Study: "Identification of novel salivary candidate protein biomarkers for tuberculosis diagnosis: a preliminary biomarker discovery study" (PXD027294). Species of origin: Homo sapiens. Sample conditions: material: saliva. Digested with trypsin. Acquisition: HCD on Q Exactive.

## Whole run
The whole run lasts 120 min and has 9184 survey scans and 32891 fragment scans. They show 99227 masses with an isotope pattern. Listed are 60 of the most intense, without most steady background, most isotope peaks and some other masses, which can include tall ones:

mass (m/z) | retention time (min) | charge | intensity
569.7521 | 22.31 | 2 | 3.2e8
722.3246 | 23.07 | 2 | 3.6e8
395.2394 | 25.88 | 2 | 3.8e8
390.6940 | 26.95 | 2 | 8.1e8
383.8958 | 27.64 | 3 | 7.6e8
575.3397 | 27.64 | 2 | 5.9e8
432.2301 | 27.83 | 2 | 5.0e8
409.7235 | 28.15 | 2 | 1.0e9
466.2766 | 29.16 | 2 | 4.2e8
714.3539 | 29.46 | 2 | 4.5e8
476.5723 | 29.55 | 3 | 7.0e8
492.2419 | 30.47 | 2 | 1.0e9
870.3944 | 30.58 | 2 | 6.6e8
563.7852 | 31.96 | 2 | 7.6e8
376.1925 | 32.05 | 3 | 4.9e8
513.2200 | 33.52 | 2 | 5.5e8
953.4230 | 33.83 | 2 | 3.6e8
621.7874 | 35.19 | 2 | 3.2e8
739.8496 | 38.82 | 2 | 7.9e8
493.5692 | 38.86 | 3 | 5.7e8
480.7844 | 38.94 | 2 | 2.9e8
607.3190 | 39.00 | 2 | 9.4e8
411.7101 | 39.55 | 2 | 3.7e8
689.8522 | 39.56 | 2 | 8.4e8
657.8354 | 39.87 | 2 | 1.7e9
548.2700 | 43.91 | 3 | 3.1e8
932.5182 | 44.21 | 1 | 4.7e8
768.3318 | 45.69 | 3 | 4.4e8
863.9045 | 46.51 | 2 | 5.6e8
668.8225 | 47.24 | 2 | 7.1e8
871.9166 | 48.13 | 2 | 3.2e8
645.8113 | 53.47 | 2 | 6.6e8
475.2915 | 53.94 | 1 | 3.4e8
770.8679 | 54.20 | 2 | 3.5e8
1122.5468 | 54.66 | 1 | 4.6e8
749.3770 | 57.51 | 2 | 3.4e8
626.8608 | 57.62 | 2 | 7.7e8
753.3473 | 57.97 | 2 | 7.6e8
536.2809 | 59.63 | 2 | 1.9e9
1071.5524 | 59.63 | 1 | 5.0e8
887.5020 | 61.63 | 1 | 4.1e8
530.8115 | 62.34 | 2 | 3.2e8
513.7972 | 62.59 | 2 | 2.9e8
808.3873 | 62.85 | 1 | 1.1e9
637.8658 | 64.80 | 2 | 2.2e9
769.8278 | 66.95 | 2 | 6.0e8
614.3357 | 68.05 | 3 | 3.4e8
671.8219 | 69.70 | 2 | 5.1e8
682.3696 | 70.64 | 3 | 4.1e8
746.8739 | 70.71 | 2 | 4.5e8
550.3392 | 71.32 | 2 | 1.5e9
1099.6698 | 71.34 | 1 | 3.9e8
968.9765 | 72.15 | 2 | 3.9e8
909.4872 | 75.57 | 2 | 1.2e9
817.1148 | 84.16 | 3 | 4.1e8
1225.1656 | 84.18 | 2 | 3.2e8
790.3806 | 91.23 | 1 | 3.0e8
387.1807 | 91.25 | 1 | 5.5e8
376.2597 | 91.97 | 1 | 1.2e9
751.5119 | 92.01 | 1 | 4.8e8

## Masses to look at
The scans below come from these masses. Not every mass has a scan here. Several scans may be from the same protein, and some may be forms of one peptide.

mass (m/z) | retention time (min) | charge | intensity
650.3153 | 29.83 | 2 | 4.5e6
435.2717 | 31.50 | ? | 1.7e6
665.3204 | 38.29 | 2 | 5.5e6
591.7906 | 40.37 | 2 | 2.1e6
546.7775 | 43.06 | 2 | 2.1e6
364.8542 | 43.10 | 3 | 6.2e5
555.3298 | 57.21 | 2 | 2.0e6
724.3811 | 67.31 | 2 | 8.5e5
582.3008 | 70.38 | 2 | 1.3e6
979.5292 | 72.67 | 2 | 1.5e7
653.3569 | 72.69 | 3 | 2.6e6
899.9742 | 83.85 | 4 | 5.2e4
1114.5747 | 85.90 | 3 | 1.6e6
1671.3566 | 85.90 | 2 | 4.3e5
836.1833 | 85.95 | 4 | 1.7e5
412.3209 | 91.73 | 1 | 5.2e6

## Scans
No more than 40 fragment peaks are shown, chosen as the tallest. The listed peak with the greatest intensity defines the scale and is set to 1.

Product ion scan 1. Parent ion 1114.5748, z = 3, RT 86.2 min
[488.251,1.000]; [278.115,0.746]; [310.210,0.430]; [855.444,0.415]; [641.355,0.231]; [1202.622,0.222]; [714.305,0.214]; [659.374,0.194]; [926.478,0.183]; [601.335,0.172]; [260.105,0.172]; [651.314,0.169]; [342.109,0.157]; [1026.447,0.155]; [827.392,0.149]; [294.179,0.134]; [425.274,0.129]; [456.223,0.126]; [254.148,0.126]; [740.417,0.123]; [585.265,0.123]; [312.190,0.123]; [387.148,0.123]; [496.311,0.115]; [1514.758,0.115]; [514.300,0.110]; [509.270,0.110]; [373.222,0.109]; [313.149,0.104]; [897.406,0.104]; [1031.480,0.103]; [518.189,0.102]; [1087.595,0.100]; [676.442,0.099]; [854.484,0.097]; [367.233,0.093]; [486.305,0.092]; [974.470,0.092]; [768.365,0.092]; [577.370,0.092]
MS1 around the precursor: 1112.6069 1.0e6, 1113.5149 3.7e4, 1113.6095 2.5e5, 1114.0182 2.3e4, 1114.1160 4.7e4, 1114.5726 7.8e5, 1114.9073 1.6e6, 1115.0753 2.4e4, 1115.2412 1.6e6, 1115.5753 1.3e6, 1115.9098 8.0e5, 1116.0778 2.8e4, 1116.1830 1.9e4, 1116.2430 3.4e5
Top hit: YIAPTILTDVDPQSPVMQEEIFGPVLPIVC[+57.0215] (90%)
Source protein: Aldehyde dehydrogenase, dimeric NADP-preferring (ALDH3A1, P30838)
Peak assignments:
[488.251,1.000] y4; [278.115,0.746] y2; [310.210,0.430] int PVL; [855.444,0.415] unassigned; [641.355,0.231] b6-H2O; [1202.622,0.222] b11; [714.305,0.214] int PVMQEE; [659.374,0.194] b6; [926.478,0.183] unassigned; [601.335,0.172] y5; [260.105,0.172] y2-H2O; [651.314,0.169] unassigned; [342.109,0.157] unassigned; [1026.447,0.155] unassigned; [827.392,0.149] unassigned; [294.179,0.134] int PTI-H2O; [425.274,0.129] int PTIL; [456.223,0.126] int PVMQ; [254.148,0.126] int GPV; [740.417,0.123] unassigned; [585.265,0.123] int PVMQE; [312.190,0.123] int PTI; [387.148,0.123] int QEE; [496.311,0.115] unassigned; [1514.758,0.115] b14; [514.300,0.110] unassigned; [509.270,0.110] int PQSPV; [373.222,0.109] unassigned; [313.149,0.104] int PQS; [897.406,0.104] unassigned; [1031.480,0.103] unassigned; [518.189,0.102] int MQEE; [1087.595,0.100] b10; [676.442,0.099] unassigned; [854.484,0.097] y8; [367.233,0.093] int GPVL; [486.305,0.092] unassigned; [974.470,0.092] unassigned; [768.365,0.092] unassigned; [577.370,0.092] unassigned

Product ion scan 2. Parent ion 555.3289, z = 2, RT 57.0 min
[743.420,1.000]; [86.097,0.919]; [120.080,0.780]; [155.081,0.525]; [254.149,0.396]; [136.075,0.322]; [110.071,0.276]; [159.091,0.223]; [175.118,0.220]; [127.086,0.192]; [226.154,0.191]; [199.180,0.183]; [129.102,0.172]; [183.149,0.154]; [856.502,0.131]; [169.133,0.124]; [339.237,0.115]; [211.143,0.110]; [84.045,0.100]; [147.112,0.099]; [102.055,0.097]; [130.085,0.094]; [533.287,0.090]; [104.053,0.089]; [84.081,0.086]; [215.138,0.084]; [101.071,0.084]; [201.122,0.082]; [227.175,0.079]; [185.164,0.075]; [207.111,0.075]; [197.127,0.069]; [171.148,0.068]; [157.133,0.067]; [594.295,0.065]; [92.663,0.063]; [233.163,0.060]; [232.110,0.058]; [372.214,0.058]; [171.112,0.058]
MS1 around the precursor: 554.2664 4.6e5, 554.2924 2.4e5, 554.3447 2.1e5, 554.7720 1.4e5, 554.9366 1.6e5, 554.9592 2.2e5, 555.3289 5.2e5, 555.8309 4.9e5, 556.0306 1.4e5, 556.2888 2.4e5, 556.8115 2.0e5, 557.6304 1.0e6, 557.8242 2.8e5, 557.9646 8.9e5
Top hit: GPVLPIVC[+57.0215]VR (99%)
Source protein: Aldehyde dehydrogenase, dimeric NADP-preferring (ALDH3A1, P30838)
Peak assignments:
[743.420,1.000] y6; [86.097,0.919] immonium L/I; [120.080,0.780] unassigned; [155.081,0.525] b2; [254.149,0.396] b3; [136.075,0.322] unassigned; [110.071,0.276] unassigned; [159.091,0.223] unassigned; [175.118,0.220] y1; [127.086,0.192] a2; [226.154,0.191] a3; [199.180,0.183] unassigned; [129.102,0.172] unassigned; [183.149,0.154] int LP-CO; [856.502,0.131] y7; [169.133,0.124] int PV-CO; [339.237,0.115] unassigned; [211.143,0.110] int LP; [84.045,0.100] unassigned; [147.112,0.099] unassigned; [102.055,0.097] unassigned; [130.085,0.094] unassigned; [533.287,0.090] y4; [104.053,0.089] unassigned; [84.081,0.086] unassigned; [215.138,0.084] unassigned; [101.071,0.084] unassigned; [201.122,0.082] unassigned; [227.175,0.079] unassigned; [185.164,0.075] unassigned; [207.111,0.075] unassigned; [197.127,0.069] int PV; [171.148,0.068] unassigned; [157.133,0.067] unassigned; [594.295,0.065] unassigned; [92.663,0.063] unassigned; [233.163,0.060] unassigned; [232.110,0.058] unassigned; [372.214,0.058] y6²⁺; [171.112,0.058] unassigned

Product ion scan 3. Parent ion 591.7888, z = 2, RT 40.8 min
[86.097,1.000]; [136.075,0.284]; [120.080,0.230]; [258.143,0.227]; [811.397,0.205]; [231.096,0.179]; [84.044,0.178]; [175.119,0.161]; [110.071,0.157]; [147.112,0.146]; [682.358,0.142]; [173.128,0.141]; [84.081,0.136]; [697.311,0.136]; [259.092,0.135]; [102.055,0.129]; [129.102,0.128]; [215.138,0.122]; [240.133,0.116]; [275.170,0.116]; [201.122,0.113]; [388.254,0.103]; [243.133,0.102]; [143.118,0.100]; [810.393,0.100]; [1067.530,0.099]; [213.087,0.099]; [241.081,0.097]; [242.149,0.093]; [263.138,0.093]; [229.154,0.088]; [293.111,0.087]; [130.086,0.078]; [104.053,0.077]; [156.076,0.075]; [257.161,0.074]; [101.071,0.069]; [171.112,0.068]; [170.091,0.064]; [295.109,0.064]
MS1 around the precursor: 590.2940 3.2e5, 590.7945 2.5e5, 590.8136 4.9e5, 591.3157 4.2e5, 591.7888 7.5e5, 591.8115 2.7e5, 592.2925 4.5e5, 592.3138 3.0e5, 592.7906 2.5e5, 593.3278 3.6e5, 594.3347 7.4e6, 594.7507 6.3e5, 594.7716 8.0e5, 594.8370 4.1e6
Top hit: EEIEYMIQK (99%)
Source protein: Aldehyde dehydrogenase, dimeric NADP-preferring (ALDH3A1, P30838)
Peak assignments:
[86.097,1.000] immonium L/I; [136.075,0.284] immonium Y; [120.080,0.230] unassigned; [258.143,0.227] y2-NH3; [811.397,0.205] y6; [231.096,0.179] a2; [84.044,0.178] immonium E-H2O; [175.119,0.161] unassigned; [110.071,0.157] unassigned; [147.112,0.146] y1; [682.358,0.142] y5; [173.128,0.141] unassigned; [84.081,0.136] immonium K-NH3; [697.311,0.136] unassigned; [259.092,0.135] b2; [102.055,0.129] a1; [129.102,0.128] y1-H2O; [215.138,0.122] int EI-CO; [240.133,0.116] unassigned; [275.170,0.116] y2; [201.122,0.113] unassigned; [388.254,0.103] y3; [243.133,0.102] int EI; [143.118,0.100] unassigned; [810.393,0.100] unassigned; [1067.530,0.099] unassigned; [213.087,0.099] unassigned; [241.081,0.097] b2-H2O; [242.149,0.093] int IQ; [263.138,0.093] unassigned; [229.154,0.088] unassigned; [293.111,0.087] int EY; [130.086,0.078] y1-NH3; [104.053,0.077] immonium M; [156.076,0.075] unassigned; [257.161,0.074] y2-H2O; [101.071,0.069] immonium Q; [171.112,0.068] unassigned; [170.091,0.064] unassigned; [295.109,0.064] int YM

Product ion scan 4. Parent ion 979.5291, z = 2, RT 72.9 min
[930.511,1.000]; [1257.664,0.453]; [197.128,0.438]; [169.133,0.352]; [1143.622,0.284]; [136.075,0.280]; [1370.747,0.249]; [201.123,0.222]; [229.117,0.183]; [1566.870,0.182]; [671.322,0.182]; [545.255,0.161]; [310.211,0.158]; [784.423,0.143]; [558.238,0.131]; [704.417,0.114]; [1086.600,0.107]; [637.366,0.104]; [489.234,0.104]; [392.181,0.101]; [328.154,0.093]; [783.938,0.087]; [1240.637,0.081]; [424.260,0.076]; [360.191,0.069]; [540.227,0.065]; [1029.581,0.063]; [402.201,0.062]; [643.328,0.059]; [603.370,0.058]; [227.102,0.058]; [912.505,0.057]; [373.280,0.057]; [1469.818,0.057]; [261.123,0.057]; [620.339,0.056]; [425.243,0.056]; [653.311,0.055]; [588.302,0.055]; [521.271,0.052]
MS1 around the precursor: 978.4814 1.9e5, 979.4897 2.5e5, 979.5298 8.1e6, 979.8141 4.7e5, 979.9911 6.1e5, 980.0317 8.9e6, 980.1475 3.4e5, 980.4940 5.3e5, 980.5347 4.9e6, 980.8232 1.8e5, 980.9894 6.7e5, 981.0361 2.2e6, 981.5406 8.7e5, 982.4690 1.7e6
Top hit: DLYPVINGGVPETTELLK (99%)
Source protein: Aldehyde dehydrogenase, dimeric NADP-preferring (ALDH3A1, P30838)
Peak assignments:
[930.511,1.000] y8; [1257.664,0.453] y12; [197.128,0.438] int PV; [169.133,0.352] int PV-CO; [1143.622,0.284] y11; [136.075,0.280] immonium Y; [1370.747,0.249] y13; [201.123,0.222] a2; [229.117,0.183] b2; [1566.870,0.182] y15; [671.322,0.182] int PETTEL; [545.255,0.161] unassigned; [310.211,0.158] int PVI; [784.423,0.143] unassigned; [558.238,0.131] int PETTE; [704.417,0.114] y6; [1086.600,0.107] y10; [637.366,0.104] unassigned; [489.234,0.104] b4; [392.181,0.101] b3; [328.154,0.093] unassigned; [783.938,0.087] y15²⁺; [1240.637,0.081] y12-NH3; [424.260,0.076] unassigned; [360.191,0.069] int YPV; [540.227,0.065] unassigned; [1029.581,0.063] y9; [402.201,0.062] unassigned; [643.328,0.059] unassigned; [603.370,0.058] y5; [227.102,0.058] int PE; [912.505,0.057] y8-H2O; [373.280,0.057] y3; [1469.818,0.057] y14; [261.123,0.057] int YP; [620.339,0.056] unassigned; [425.243,0.056] unassigned; [653.311,0.055] unassigned; [588.302,0.055] b5; [521.271,0.052] unassigned

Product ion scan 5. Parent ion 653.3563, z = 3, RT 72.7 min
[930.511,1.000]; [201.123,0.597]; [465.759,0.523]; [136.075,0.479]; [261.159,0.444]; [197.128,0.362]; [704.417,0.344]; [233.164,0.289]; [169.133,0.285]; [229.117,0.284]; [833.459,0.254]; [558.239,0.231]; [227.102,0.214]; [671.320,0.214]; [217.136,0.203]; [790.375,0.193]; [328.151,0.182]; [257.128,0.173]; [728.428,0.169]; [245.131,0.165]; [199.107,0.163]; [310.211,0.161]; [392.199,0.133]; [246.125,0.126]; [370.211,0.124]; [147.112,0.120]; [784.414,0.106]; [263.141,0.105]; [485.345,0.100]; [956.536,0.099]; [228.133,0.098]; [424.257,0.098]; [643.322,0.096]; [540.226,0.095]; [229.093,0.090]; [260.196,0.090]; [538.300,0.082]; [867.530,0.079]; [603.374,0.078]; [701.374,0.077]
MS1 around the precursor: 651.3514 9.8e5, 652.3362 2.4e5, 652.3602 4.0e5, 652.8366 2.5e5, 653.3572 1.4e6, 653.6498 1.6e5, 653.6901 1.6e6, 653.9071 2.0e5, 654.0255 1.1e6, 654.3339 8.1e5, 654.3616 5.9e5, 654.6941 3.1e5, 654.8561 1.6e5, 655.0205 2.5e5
Same neutral mass as scan 4, at another charge and at about the same time. Shared peaks include that scan's b2, y5, y6 and y8.
Top hit: DLYPVINGGVPETTELLK (90%)
Source protein: Aldehyde dehydrogenase, dimeric NADP-preferring (ALDH3A1, P30838)
Peak assignments:
[930.511,1.000] y8; [201.123,0.597] a2; [465.759,0.523] y8²⁺; [136.075,0.479] immonium Y; [261.159,0.444] unassigned; [197.128,0.362] int PV; [704.417,0.344] y6; [233.164,0.289] unassigned; [169.133,0.285] int PV-CO; [229.117,0.284] b2; [833.459,0.254] y7; [558.239,0.231] int PETTE; [227.102,0.214] int PE; [671.320,0.214] int PETTEL; [217.136,0.203] unassigned; [790.375,0.193] unassigned; [328.151,0.182] int PET; [257.128,0.173] unassigned; [728.428,0.169] unassigned; [245.131,0.165] unassigned; [199.107,0.163] int PE-CO; [310.211,0.161] int PVI; [392.199,0.133] unassigned; [246.125,0.126] unassigned; [370.211,0.124] unassigned; [147.112,0.120] y1; [784.414,0.106] unassigned; [263.141,0.105] unassigned; [485.345,0.100] unassigned; [956.536,0.099] unassigned; [228.133,0.098] int IN; [424.257,0.098] int PVIN; [643.322,0.096] unassigned; [540.226,0.095] unassigned; [229.093,0.090] int NGG; [260.196,0.090] y2; [538.300,0.082] int PVINGG; [867.530,0.079] unassigned; [603.374,0.078] y5; [701.374,0.077] unassigned

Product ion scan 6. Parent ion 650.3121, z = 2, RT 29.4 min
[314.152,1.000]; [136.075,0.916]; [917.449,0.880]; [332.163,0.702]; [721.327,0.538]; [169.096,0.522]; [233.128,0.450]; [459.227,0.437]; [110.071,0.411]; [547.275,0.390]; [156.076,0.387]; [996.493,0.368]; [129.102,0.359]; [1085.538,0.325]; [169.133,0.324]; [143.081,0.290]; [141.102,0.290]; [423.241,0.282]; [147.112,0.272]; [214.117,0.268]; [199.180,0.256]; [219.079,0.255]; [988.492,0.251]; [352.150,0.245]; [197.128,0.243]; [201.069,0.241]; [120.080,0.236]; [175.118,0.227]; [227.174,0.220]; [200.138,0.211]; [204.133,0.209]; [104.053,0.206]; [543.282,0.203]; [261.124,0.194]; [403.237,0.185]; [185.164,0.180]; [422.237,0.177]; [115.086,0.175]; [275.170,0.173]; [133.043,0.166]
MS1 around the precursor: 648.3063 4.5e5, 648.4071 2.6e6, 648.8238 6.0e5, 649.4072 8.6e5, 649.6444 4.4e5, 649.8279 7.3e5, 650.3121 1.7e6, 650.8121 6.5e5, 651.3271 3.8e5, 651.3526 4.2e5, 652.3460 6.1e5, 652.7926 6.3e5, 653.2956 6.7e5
Top hit: unassigned

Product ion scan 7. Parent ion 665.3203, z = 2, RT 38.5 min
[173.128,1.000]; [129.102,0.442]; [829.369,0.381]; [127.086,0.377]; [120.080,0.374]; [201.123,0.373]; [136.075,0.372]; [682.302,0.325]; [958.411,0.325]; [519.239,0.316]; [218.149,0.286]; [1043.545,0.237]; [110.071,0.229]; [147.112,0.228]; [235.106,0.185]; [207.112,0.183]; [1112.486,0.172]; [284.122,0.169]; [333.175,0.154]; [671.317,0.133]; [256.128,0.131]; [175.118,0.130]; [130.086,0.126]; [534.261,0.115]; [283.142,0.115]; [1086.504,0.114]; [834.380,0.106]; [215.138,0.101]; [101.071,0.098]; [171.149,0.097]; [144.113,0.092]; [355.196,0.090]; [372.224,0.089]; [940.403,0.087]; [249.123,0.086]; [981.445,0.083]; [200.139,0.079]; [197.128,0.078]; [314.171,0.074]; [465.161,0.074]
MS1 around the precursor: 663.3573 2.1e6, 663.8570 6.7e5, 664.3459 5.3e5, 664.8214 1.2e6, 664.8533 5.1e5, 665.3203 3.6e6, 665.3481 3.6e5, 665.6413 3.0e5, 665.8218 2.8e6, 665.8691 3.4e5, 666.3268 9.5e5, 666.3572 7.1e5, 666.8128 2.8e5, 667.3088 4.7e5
Top hit: [+43.0058]-SLKEFYGEDAK (70%); else SLK[+43.0058]EFYGEDAK (20%)
Localization is not certain.
Source protein: Aldehyde dehydrogenase, dimeric NADP-preferring (ALDH3A1, P30838)
Peak assignments for the first candidate:
[173.128,1.000] unassigned; [129.102,0.442] y1-H2O; [829.369,0.381] y7; [127.086,0.377] unassigned; [120.080,0.374] immonium F; [201.123,0.373] y2-NH3; [136.075,0.372] immonium Y; [682.302,0.325] y6; [958.411,0.325] y8; [519.239,0.316] y5; [218.149,0.286] y2; [1043.545,0.237] unassigned; [110.071,0.229] unassigned; [147.112,0.228] y1; [235.106,0.185] unassigned; [207.112,0.183] unassigned; [1112.486,0.172] b9; [284.122,0.169] unassigned; [333.175,0.154] y3; [671.317,0.133] unassigned; [256.128,0.131] unassigned; [175.118,0.130] unassigned; [130.086,0.126] y1-NH3; [534.261,0.115] unassigned; [283.142,0.115] unassigned; [1086.504,0.114] y9; [834.380,0.106] unassigned; [215.138,0.101] unassigned; [101.071,0.098] unassigned; [171.149,0.097] unassigned; [144.113,0.092] unassigned; [355.196,0.090] b3-NH3; [372.224,0.089] b3; [940.403,0.087] y8-H2O; [249.123,0.086] unassigned; [981.445,0.083] unassigned; [200.139,0.079] y2-H2O; [197.128,0.078] unassigned; [314.171,0.074] unassigned; [465.161,0.074] int YGED

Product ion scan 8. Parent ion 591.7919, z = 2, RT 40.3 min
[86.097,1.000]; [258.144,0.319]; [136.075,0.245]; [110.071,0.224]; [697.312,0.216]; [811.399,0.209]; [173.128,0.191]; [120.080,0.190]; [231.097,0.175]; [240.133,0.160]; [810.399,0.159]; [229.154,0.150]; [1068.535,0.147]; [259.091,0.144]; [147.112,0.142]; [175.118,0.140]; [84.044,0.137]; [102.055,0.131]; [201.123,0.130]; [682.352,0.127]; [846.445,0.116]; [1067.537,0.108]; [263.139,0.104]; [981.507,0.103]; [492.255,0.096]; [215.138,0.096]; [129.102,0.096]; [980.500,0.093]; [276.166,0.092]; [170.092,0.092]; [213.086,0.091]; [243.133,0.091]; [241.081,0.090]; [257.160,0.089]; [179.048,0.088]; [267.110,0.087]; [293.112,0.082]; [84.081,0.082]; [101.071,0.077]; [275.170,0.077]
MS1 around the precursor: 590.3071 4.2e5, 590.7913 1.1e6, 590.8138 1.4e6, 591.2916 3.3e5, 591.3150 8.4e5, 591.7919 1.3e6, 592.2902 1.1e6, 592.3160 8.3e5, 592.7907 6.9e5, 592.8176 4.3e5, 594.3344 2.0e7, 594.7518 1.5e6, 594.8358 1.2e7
Same precursor as scan 3. The peaks in common include that scan's b2, y1, y2, y5 and y6.
Top hit: EEIEYMIQK (99%)
Source protein: Aldehyde dehydrogenase, dimeric NADP-preferring (ALDH3A1, P30838)
Peak assignments:
[86.097,1.000] immonium L/I; [258.144,0.319] y2-NH3; [136.075,0.245] immonium Y; [110.071,0.224] unassigned; [697.312,0.216] unassigned; [811.399,0.209] y6; [173.128,0.191] unassigned; [120.080,0.190] unassigned; [231.097,0.175] a2; [240.133,0.160] unassigned; [810.399,0.159] unassigned; [229.154,0.150] unassigned; [1068.535,0.147] unassigned; [259.091,0.144] b2; [147.112,0.142] y1; [175.118,0.140] unassigned; [84.044,0.137] immonium E-H2O; [102.055,0.131] a1; [201.123,0.130] unassigned; [682.352,0.127] y5; [846.445,0.116] unassigned; [1067.537,0.108] unassigned; [263.139,0.104] unassigned; [981.507,0.103] unassigned; [492.255,0.096] unassigned; [215.138,0.096] int EI-CO; [129.102,0.096] y1-H2O; [980.500,0.093] unassigned; [276.166,0.092] unassigned; [170.092,0.092] unassigned; [213.086,0.091] unassigned; [243.133,0.091] int EI; [241.081,0.090] b2-H2O; [257.160,0.089] y2-H2O; [179.048,0.088] unassigned; [267.110,0.087] unassigned; [293.112,0.082] int EY; [84.081,0.082] immonium K-NH3; [101.071,0.077] immonium Q; [275.170,0.077] y2

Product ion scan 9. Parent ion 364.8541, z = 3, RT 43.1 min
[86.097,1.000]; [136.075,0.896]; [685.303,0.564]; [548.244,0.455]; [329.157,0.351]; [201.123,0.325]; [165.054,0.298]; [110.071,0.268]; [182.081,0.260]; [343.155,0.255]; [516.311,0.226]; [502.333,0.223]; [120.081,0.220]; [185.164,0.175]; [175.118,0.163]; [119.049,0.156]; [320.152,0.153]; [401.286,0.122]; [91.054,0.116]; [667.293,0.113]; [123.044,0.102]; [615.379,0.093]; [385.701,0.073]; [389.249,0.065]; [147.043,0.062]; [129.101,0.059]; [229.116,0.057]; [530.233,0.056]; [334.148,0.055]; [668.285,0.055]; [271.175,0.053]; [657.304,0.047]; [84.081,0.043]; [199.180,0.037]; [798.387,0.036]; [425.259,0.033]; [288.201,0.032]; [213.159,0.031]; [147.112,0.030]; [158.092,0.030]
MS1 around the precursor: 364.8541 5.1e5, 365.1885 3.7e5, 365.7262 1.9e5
Top hit: ERFDHILY (98%)
Source protein: Aldehyde dehydrogenase, dimeric NADP-preferring (ALDH3A1, P30838)
Peak assignments:
[86.097,1.000] immonium L/I; [136.075,0.896] immonium Y; [685.303,0.564] b5; [548.244,0.455] b4; [329.157,0.351] unassigned; [201.123,0.325] unassigned; [165.054,0.298] unassigned; [110.071,0.268] immonium H; [182.081,0.260] y1; [343.155,0.255] b5²⁺; [516.311,0.226] unassigned; [502.333,0.223] unassigned; [120.081,0.220] immonium F; [185.164,0.175] unassigned; [175.118,0.163] unassigned; [119.049,0.156] unassigned; [320.152,0.153] unassigned; [401.286,0.122] unassigned; [91.054,0.116] unassigned; [667.293,0.113] b5-H2O; [123.044,0.102] unassigned; [615.379,0.093] unassigned; [385.701,0.073] unassigned; [389.249,0.065] unassigned; [147.043,0.062] unassigned; [129.101,0.059] unassigned; [229.116,0.057] unassigned; [530.233,0.056] b4-H2O; [334.148,0.055] b5-H2O²⁺; [668.285,0.055] unassigned; [271.175,0.053] unassigned; [657.304,0.047] a5; [84.081,0.043] unassigned; [199.180,0.037] unassigned; [798.387,0.036] b6; [425.259,0.033] unassigned; [288.201,0.032] unassigned; [213.159,0.031] unassigned; [147.112,0.030] unassigned; [158.092,0.030] unassigned

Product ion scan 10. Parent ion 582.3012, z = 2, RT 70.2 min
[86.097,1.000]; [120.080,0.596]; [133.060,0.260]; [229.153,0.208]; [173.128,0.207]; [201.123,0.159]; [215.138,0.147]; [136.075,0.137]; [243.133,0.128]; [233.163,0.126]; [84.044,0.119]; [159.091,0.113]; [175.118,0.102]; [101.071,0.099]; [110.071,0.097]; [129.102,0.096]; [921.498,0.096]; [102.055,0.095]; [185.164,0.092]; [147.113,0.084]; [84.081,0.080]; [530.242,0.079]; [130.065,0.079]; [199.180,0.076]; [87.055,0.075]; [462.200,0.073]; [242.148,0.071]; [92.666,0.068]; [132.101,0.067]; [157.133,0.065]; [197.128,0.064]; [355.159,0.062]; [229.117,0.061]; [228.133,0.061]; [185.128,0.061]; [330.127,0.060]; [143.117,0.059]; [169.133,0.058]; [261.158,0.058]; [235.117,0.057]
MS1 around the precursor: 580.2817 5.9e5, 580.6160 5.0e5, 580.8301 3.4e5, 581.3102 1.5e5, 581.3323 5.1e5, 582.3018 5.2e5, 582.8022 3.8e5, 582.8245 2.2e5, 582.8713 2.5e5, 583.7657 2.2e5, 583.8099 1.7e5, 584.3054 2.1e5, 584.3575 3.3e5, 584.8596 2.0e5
Top hit: SLEEAIQFIN (45%)
Source protein: Aldehyde dehydrogenase, dimeric NADP-preferring (ALDH3A1, P30838), if the peptide is right
Peak assignments:
[86.097,1.000] immonium L/I; [120.080,0.596] immonium F; [133.060,0.260] y1; [229.153,0.208] unassigned; [173.128,0.207] a2; [201.123,0.159] b2; [215.138,0.147] int LE-CO; [136.075,0.137] unassigned; [243.133,0.128] int LE; [233.163,0.126] int FI-CO; [84.044,0.119] immonium E-H2O; [159.091,0.113] unassigned; [175.118,0.102] unassigned; [101.071,0.099] immonium Q; [110.071,0.097] unassigned; [129.102,0.096] unassigned; [921.498,0.096] unassigned; [102.055,0.095] immonium E; [185.164,0.092] unassigned; [147.113,0.084] unassigned; [84.081,0.080] unassigned; [530.242,0.079] b5; [130.065,0.079] unassigned; [199.180,0.076] unassigned; [87.055,0.075] immonium N; [462.200,0.073] unassigned; [242.148,0.071] int IQ; [92.666,0.068] unassigned; [132.101,0.067] unassigned; [157.133,0.065] int AI-CO; [197.128,0.064] unassigned; [355.159,0.062] unassigned; [229.117,0.061] y2-NH3; [228.133,0.061] y2-H2O; [185.128,0.061] int AI; [330.127,0.060] int EEA; [143.117,0.059] unassigned; [169.133,0.058] unassigned; [261.158,0.058] int FI; [235.117,0.057] unassigned

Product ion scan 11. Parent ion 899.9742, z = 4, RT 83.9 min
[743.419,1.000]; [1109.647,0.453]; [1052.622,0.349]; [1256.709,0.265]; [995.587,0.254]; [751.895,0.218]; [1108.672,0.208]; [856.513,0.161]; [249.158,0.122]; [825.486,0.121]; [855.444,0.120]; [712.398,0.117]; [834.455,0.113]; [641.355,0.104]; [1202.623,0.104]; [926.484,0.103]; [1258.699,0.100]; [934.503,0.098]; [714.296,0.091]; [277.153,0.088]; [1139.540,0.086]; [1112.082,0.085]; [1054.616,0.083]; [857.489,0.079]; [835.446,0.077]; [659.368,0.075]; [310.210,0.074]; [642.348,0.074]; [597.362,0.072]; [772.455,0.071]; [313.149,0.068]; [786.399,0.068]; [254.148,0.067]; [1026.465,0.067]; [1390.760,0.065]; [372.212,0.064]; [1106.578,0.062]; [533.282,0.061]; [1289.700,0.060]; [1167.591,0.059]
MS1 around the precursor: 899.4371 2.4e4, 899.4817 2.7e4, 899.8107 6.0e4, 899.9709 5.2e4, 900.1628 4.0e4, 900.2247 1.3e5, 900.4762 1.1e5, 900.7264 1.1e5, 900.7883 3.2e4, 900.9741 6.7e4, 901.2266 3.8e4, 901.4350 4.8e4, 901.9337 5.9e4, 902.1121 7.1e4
Relative to scan 1, this peptide measures about 255.17 Da heavier. The peaks in common include that scan's b6 and b11. Moved by the same mass: scan 1's y2 to 533.28 (y4 here), y4 to 743.42 (y6 here), y8 to 1109.65 (y10 here).
Top hit: YIAPTILTDVDPQSPVMQEEIFGPVLPIVC[+57.0215]VR (90%)
Source protein: Aldehyde dehydrogenase, dimeric NADP-preferring (ALDH3A1, P30838)
Peak assignments:
[743.419,1.000] y6; [1109.647,0.453] y10; [1052.622,0.349] y9; [1256.709,0.265] y11; [995.587,0.254] unassigned; [751.895,0.218] unassigned; [1108.672,0.208] unassigned; [856.513,0.161] unassigned; [249.158,0.122] a2; [825.486,0.121] unassigned; [855.444,0.120] unassigned; [712.398,0.117] unassigned; [834.455,0.113] unassigned; [641.355,0.104] b6-H2O; [1202.623,0.104] b11; [926.484,0.103] unassigned; [1258.699,0.100] unassigned; [934.503,0.098] unassigned; [714.296,0.091] unassigned; [277.153,0.088] b2; [1139.540,0.086] unassigned; [1112.082,0.085] unassigned; [1054.616,0.083] unassigned; [857.489,0.079] unassigned; [835.446,0.077] unassigned; [659.368,0.075] b6; [310.210,0.074] int PVL; [642.348,0.074] unassigned; [597.362,0.072] unassigned; [772.455,0.071] b7; [313.149,0.068] int PQS; [786.399,0.068] unassigned; [254.148,0.067] int GPV; [1026.465,0.067] unassigned; [1390.760,0.065] unassigned; [372.212,0.064] y6²⁺; [1106.578,0.062] unassigned; [533.282,0.061] y4; [1289.700,0.060] unassigned; [1167.591,0.059] unassigned

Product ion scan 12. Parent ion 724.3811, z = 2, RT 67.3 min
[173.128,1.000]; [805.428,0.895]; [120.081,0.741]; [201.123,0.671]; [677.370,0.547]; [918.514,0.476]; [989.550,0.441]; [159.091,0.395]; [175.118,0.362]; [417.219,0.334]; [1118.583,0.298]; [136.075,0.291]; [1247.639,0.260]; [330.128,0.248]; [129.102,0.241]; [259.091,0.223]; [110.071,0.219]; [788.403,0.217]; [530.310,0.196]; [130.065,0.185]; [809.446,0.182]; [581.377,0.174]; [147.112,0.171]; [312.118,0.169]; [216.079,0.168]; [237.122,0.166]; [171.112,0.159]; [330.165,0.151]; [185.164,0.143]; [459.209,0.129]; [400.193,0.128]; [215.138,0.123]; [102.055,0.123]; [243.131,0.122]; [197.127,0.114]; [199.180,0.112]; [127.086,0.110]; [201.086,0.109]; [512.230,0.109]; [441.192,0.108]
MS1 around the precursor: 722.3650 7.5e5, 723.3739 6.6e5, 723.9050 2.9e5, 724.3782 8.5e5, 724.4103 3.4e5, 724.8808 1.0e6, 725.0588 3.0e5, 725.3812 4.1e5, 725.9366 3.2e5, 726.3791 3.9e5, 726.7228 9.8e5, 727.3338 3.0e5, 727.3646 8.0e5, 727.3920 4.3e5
Top hit: SLEEAIQFINQR (99%)
Source protein: Aldehyde dehydrogenase, dimeric NADP-preferring (ALDH3A1, P30838)
Peak assignments:
[173.128,1.000] a2; [805.428,0.895] y6; [120.081,0.741] immonium F; [201.123,0.671] b2; [677.370,0.547] y5; [918.514,0.476] y7; [989.550,0.441] y8; [159.091,0.395] unassigned; [175.118,0.362] y1; [417.219,0.334] y3; [1118.583,0.298] y9; [136.075,0.291] unassigned; [1247.639,0.260] y10; [330.128,0.248] int EEA; [129.102,0.241] unassigned; [259.091,0.223] int EE; [110.071,0.219] unassigned; [788.403,0.217] y6-NH3; [530.310,0.196] unassigned; [130.065,0.185] unassigned; [809.446,0.182] unassigned; [581.377,0.174] unassigned; [147.112,0.171] unassigned; [312.118,0.169] int EEA-H2O; [216.079,0.168] unassigned; [237.122,0.166] unassigned; [171.112,0.159] unassigned; [330.165,0.151] b3; [185.164,0.143] unassigned; [459.209,0.129] b4; [400.193,0.128] y3-NH3; [215.138,0.123] unassigned; [102.055,0.123] immonium E; [243.131,0.122] unassigned; [197.127,0.114] unassigned; [199.180,0.112] unassigned; [127.086,0.110] unassigned; [201.086,0.109] int EA; [512.230,0.109] b5-H2O; [441.192,0.108] b4-H2O

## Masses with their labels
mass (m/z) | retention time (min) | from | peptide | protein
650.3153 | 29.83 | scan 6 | unassigned | -
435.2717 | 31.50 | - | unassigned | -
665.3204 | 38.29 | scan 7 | [+43.0058]-SLKEFYGEDAK (site uncertain) | ALDH3A1
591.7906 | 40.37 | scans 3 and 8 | EEIEYMIQK | ALDH3A1
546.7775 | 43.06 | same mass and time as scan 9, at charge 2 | ERFDHILY | ALDH3A1
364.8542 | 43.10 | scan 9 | ERFDHILY | ALDH3A1
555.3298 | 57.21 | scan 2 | GPVLPIVC[+57.0215]VR | ALDH3A1
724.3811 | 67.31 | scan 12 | SLEEAIQFINQR | ALDH3A1
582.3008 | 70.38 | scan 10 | SLEEAIQFIN (only a guess) | ALDH3A1, if the peptide is right
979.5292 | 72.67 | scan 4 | DLYPVINGGVPETTELLK | ALDH3A1
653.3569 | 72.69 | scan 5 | DLYPVINGGVPETTELLK | ALDH3A1
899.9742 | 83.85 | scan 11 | YIAPTILTDVDPQSPVMQEEIFGPVLPIVC[+57.0215]VR | ALDH3A1
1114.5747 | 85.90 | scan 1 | YIAPTILTDVDPQSPVMQEEIFGPVLPIVC[+57.0215] | ALDH3A1
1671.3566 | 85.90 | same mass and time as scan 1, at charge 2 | YIAPTILTDVDPQSPVMQEEIFGPVLPIVC[+57.0215] | ALDH3A1
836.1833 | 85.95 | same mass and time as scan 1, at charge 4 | YIAPTILTDVDPQSPVMQEEIFGPVLPIVC[+57.0215] | ALDH3A1
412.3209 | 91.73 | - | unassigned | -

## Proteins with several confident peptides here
- Scans 1, 2, 3, 4, 5, 7, 8, 9, 11 and 12: 8 peptides of Aldehyde dehydrogenase, dimeric NADP-preferring (ALDH3A1, P30838). These scans cover residues 69-77, 161-186, 267-277 and 315-358 of its 453 residues. Scan 10 may belong here too.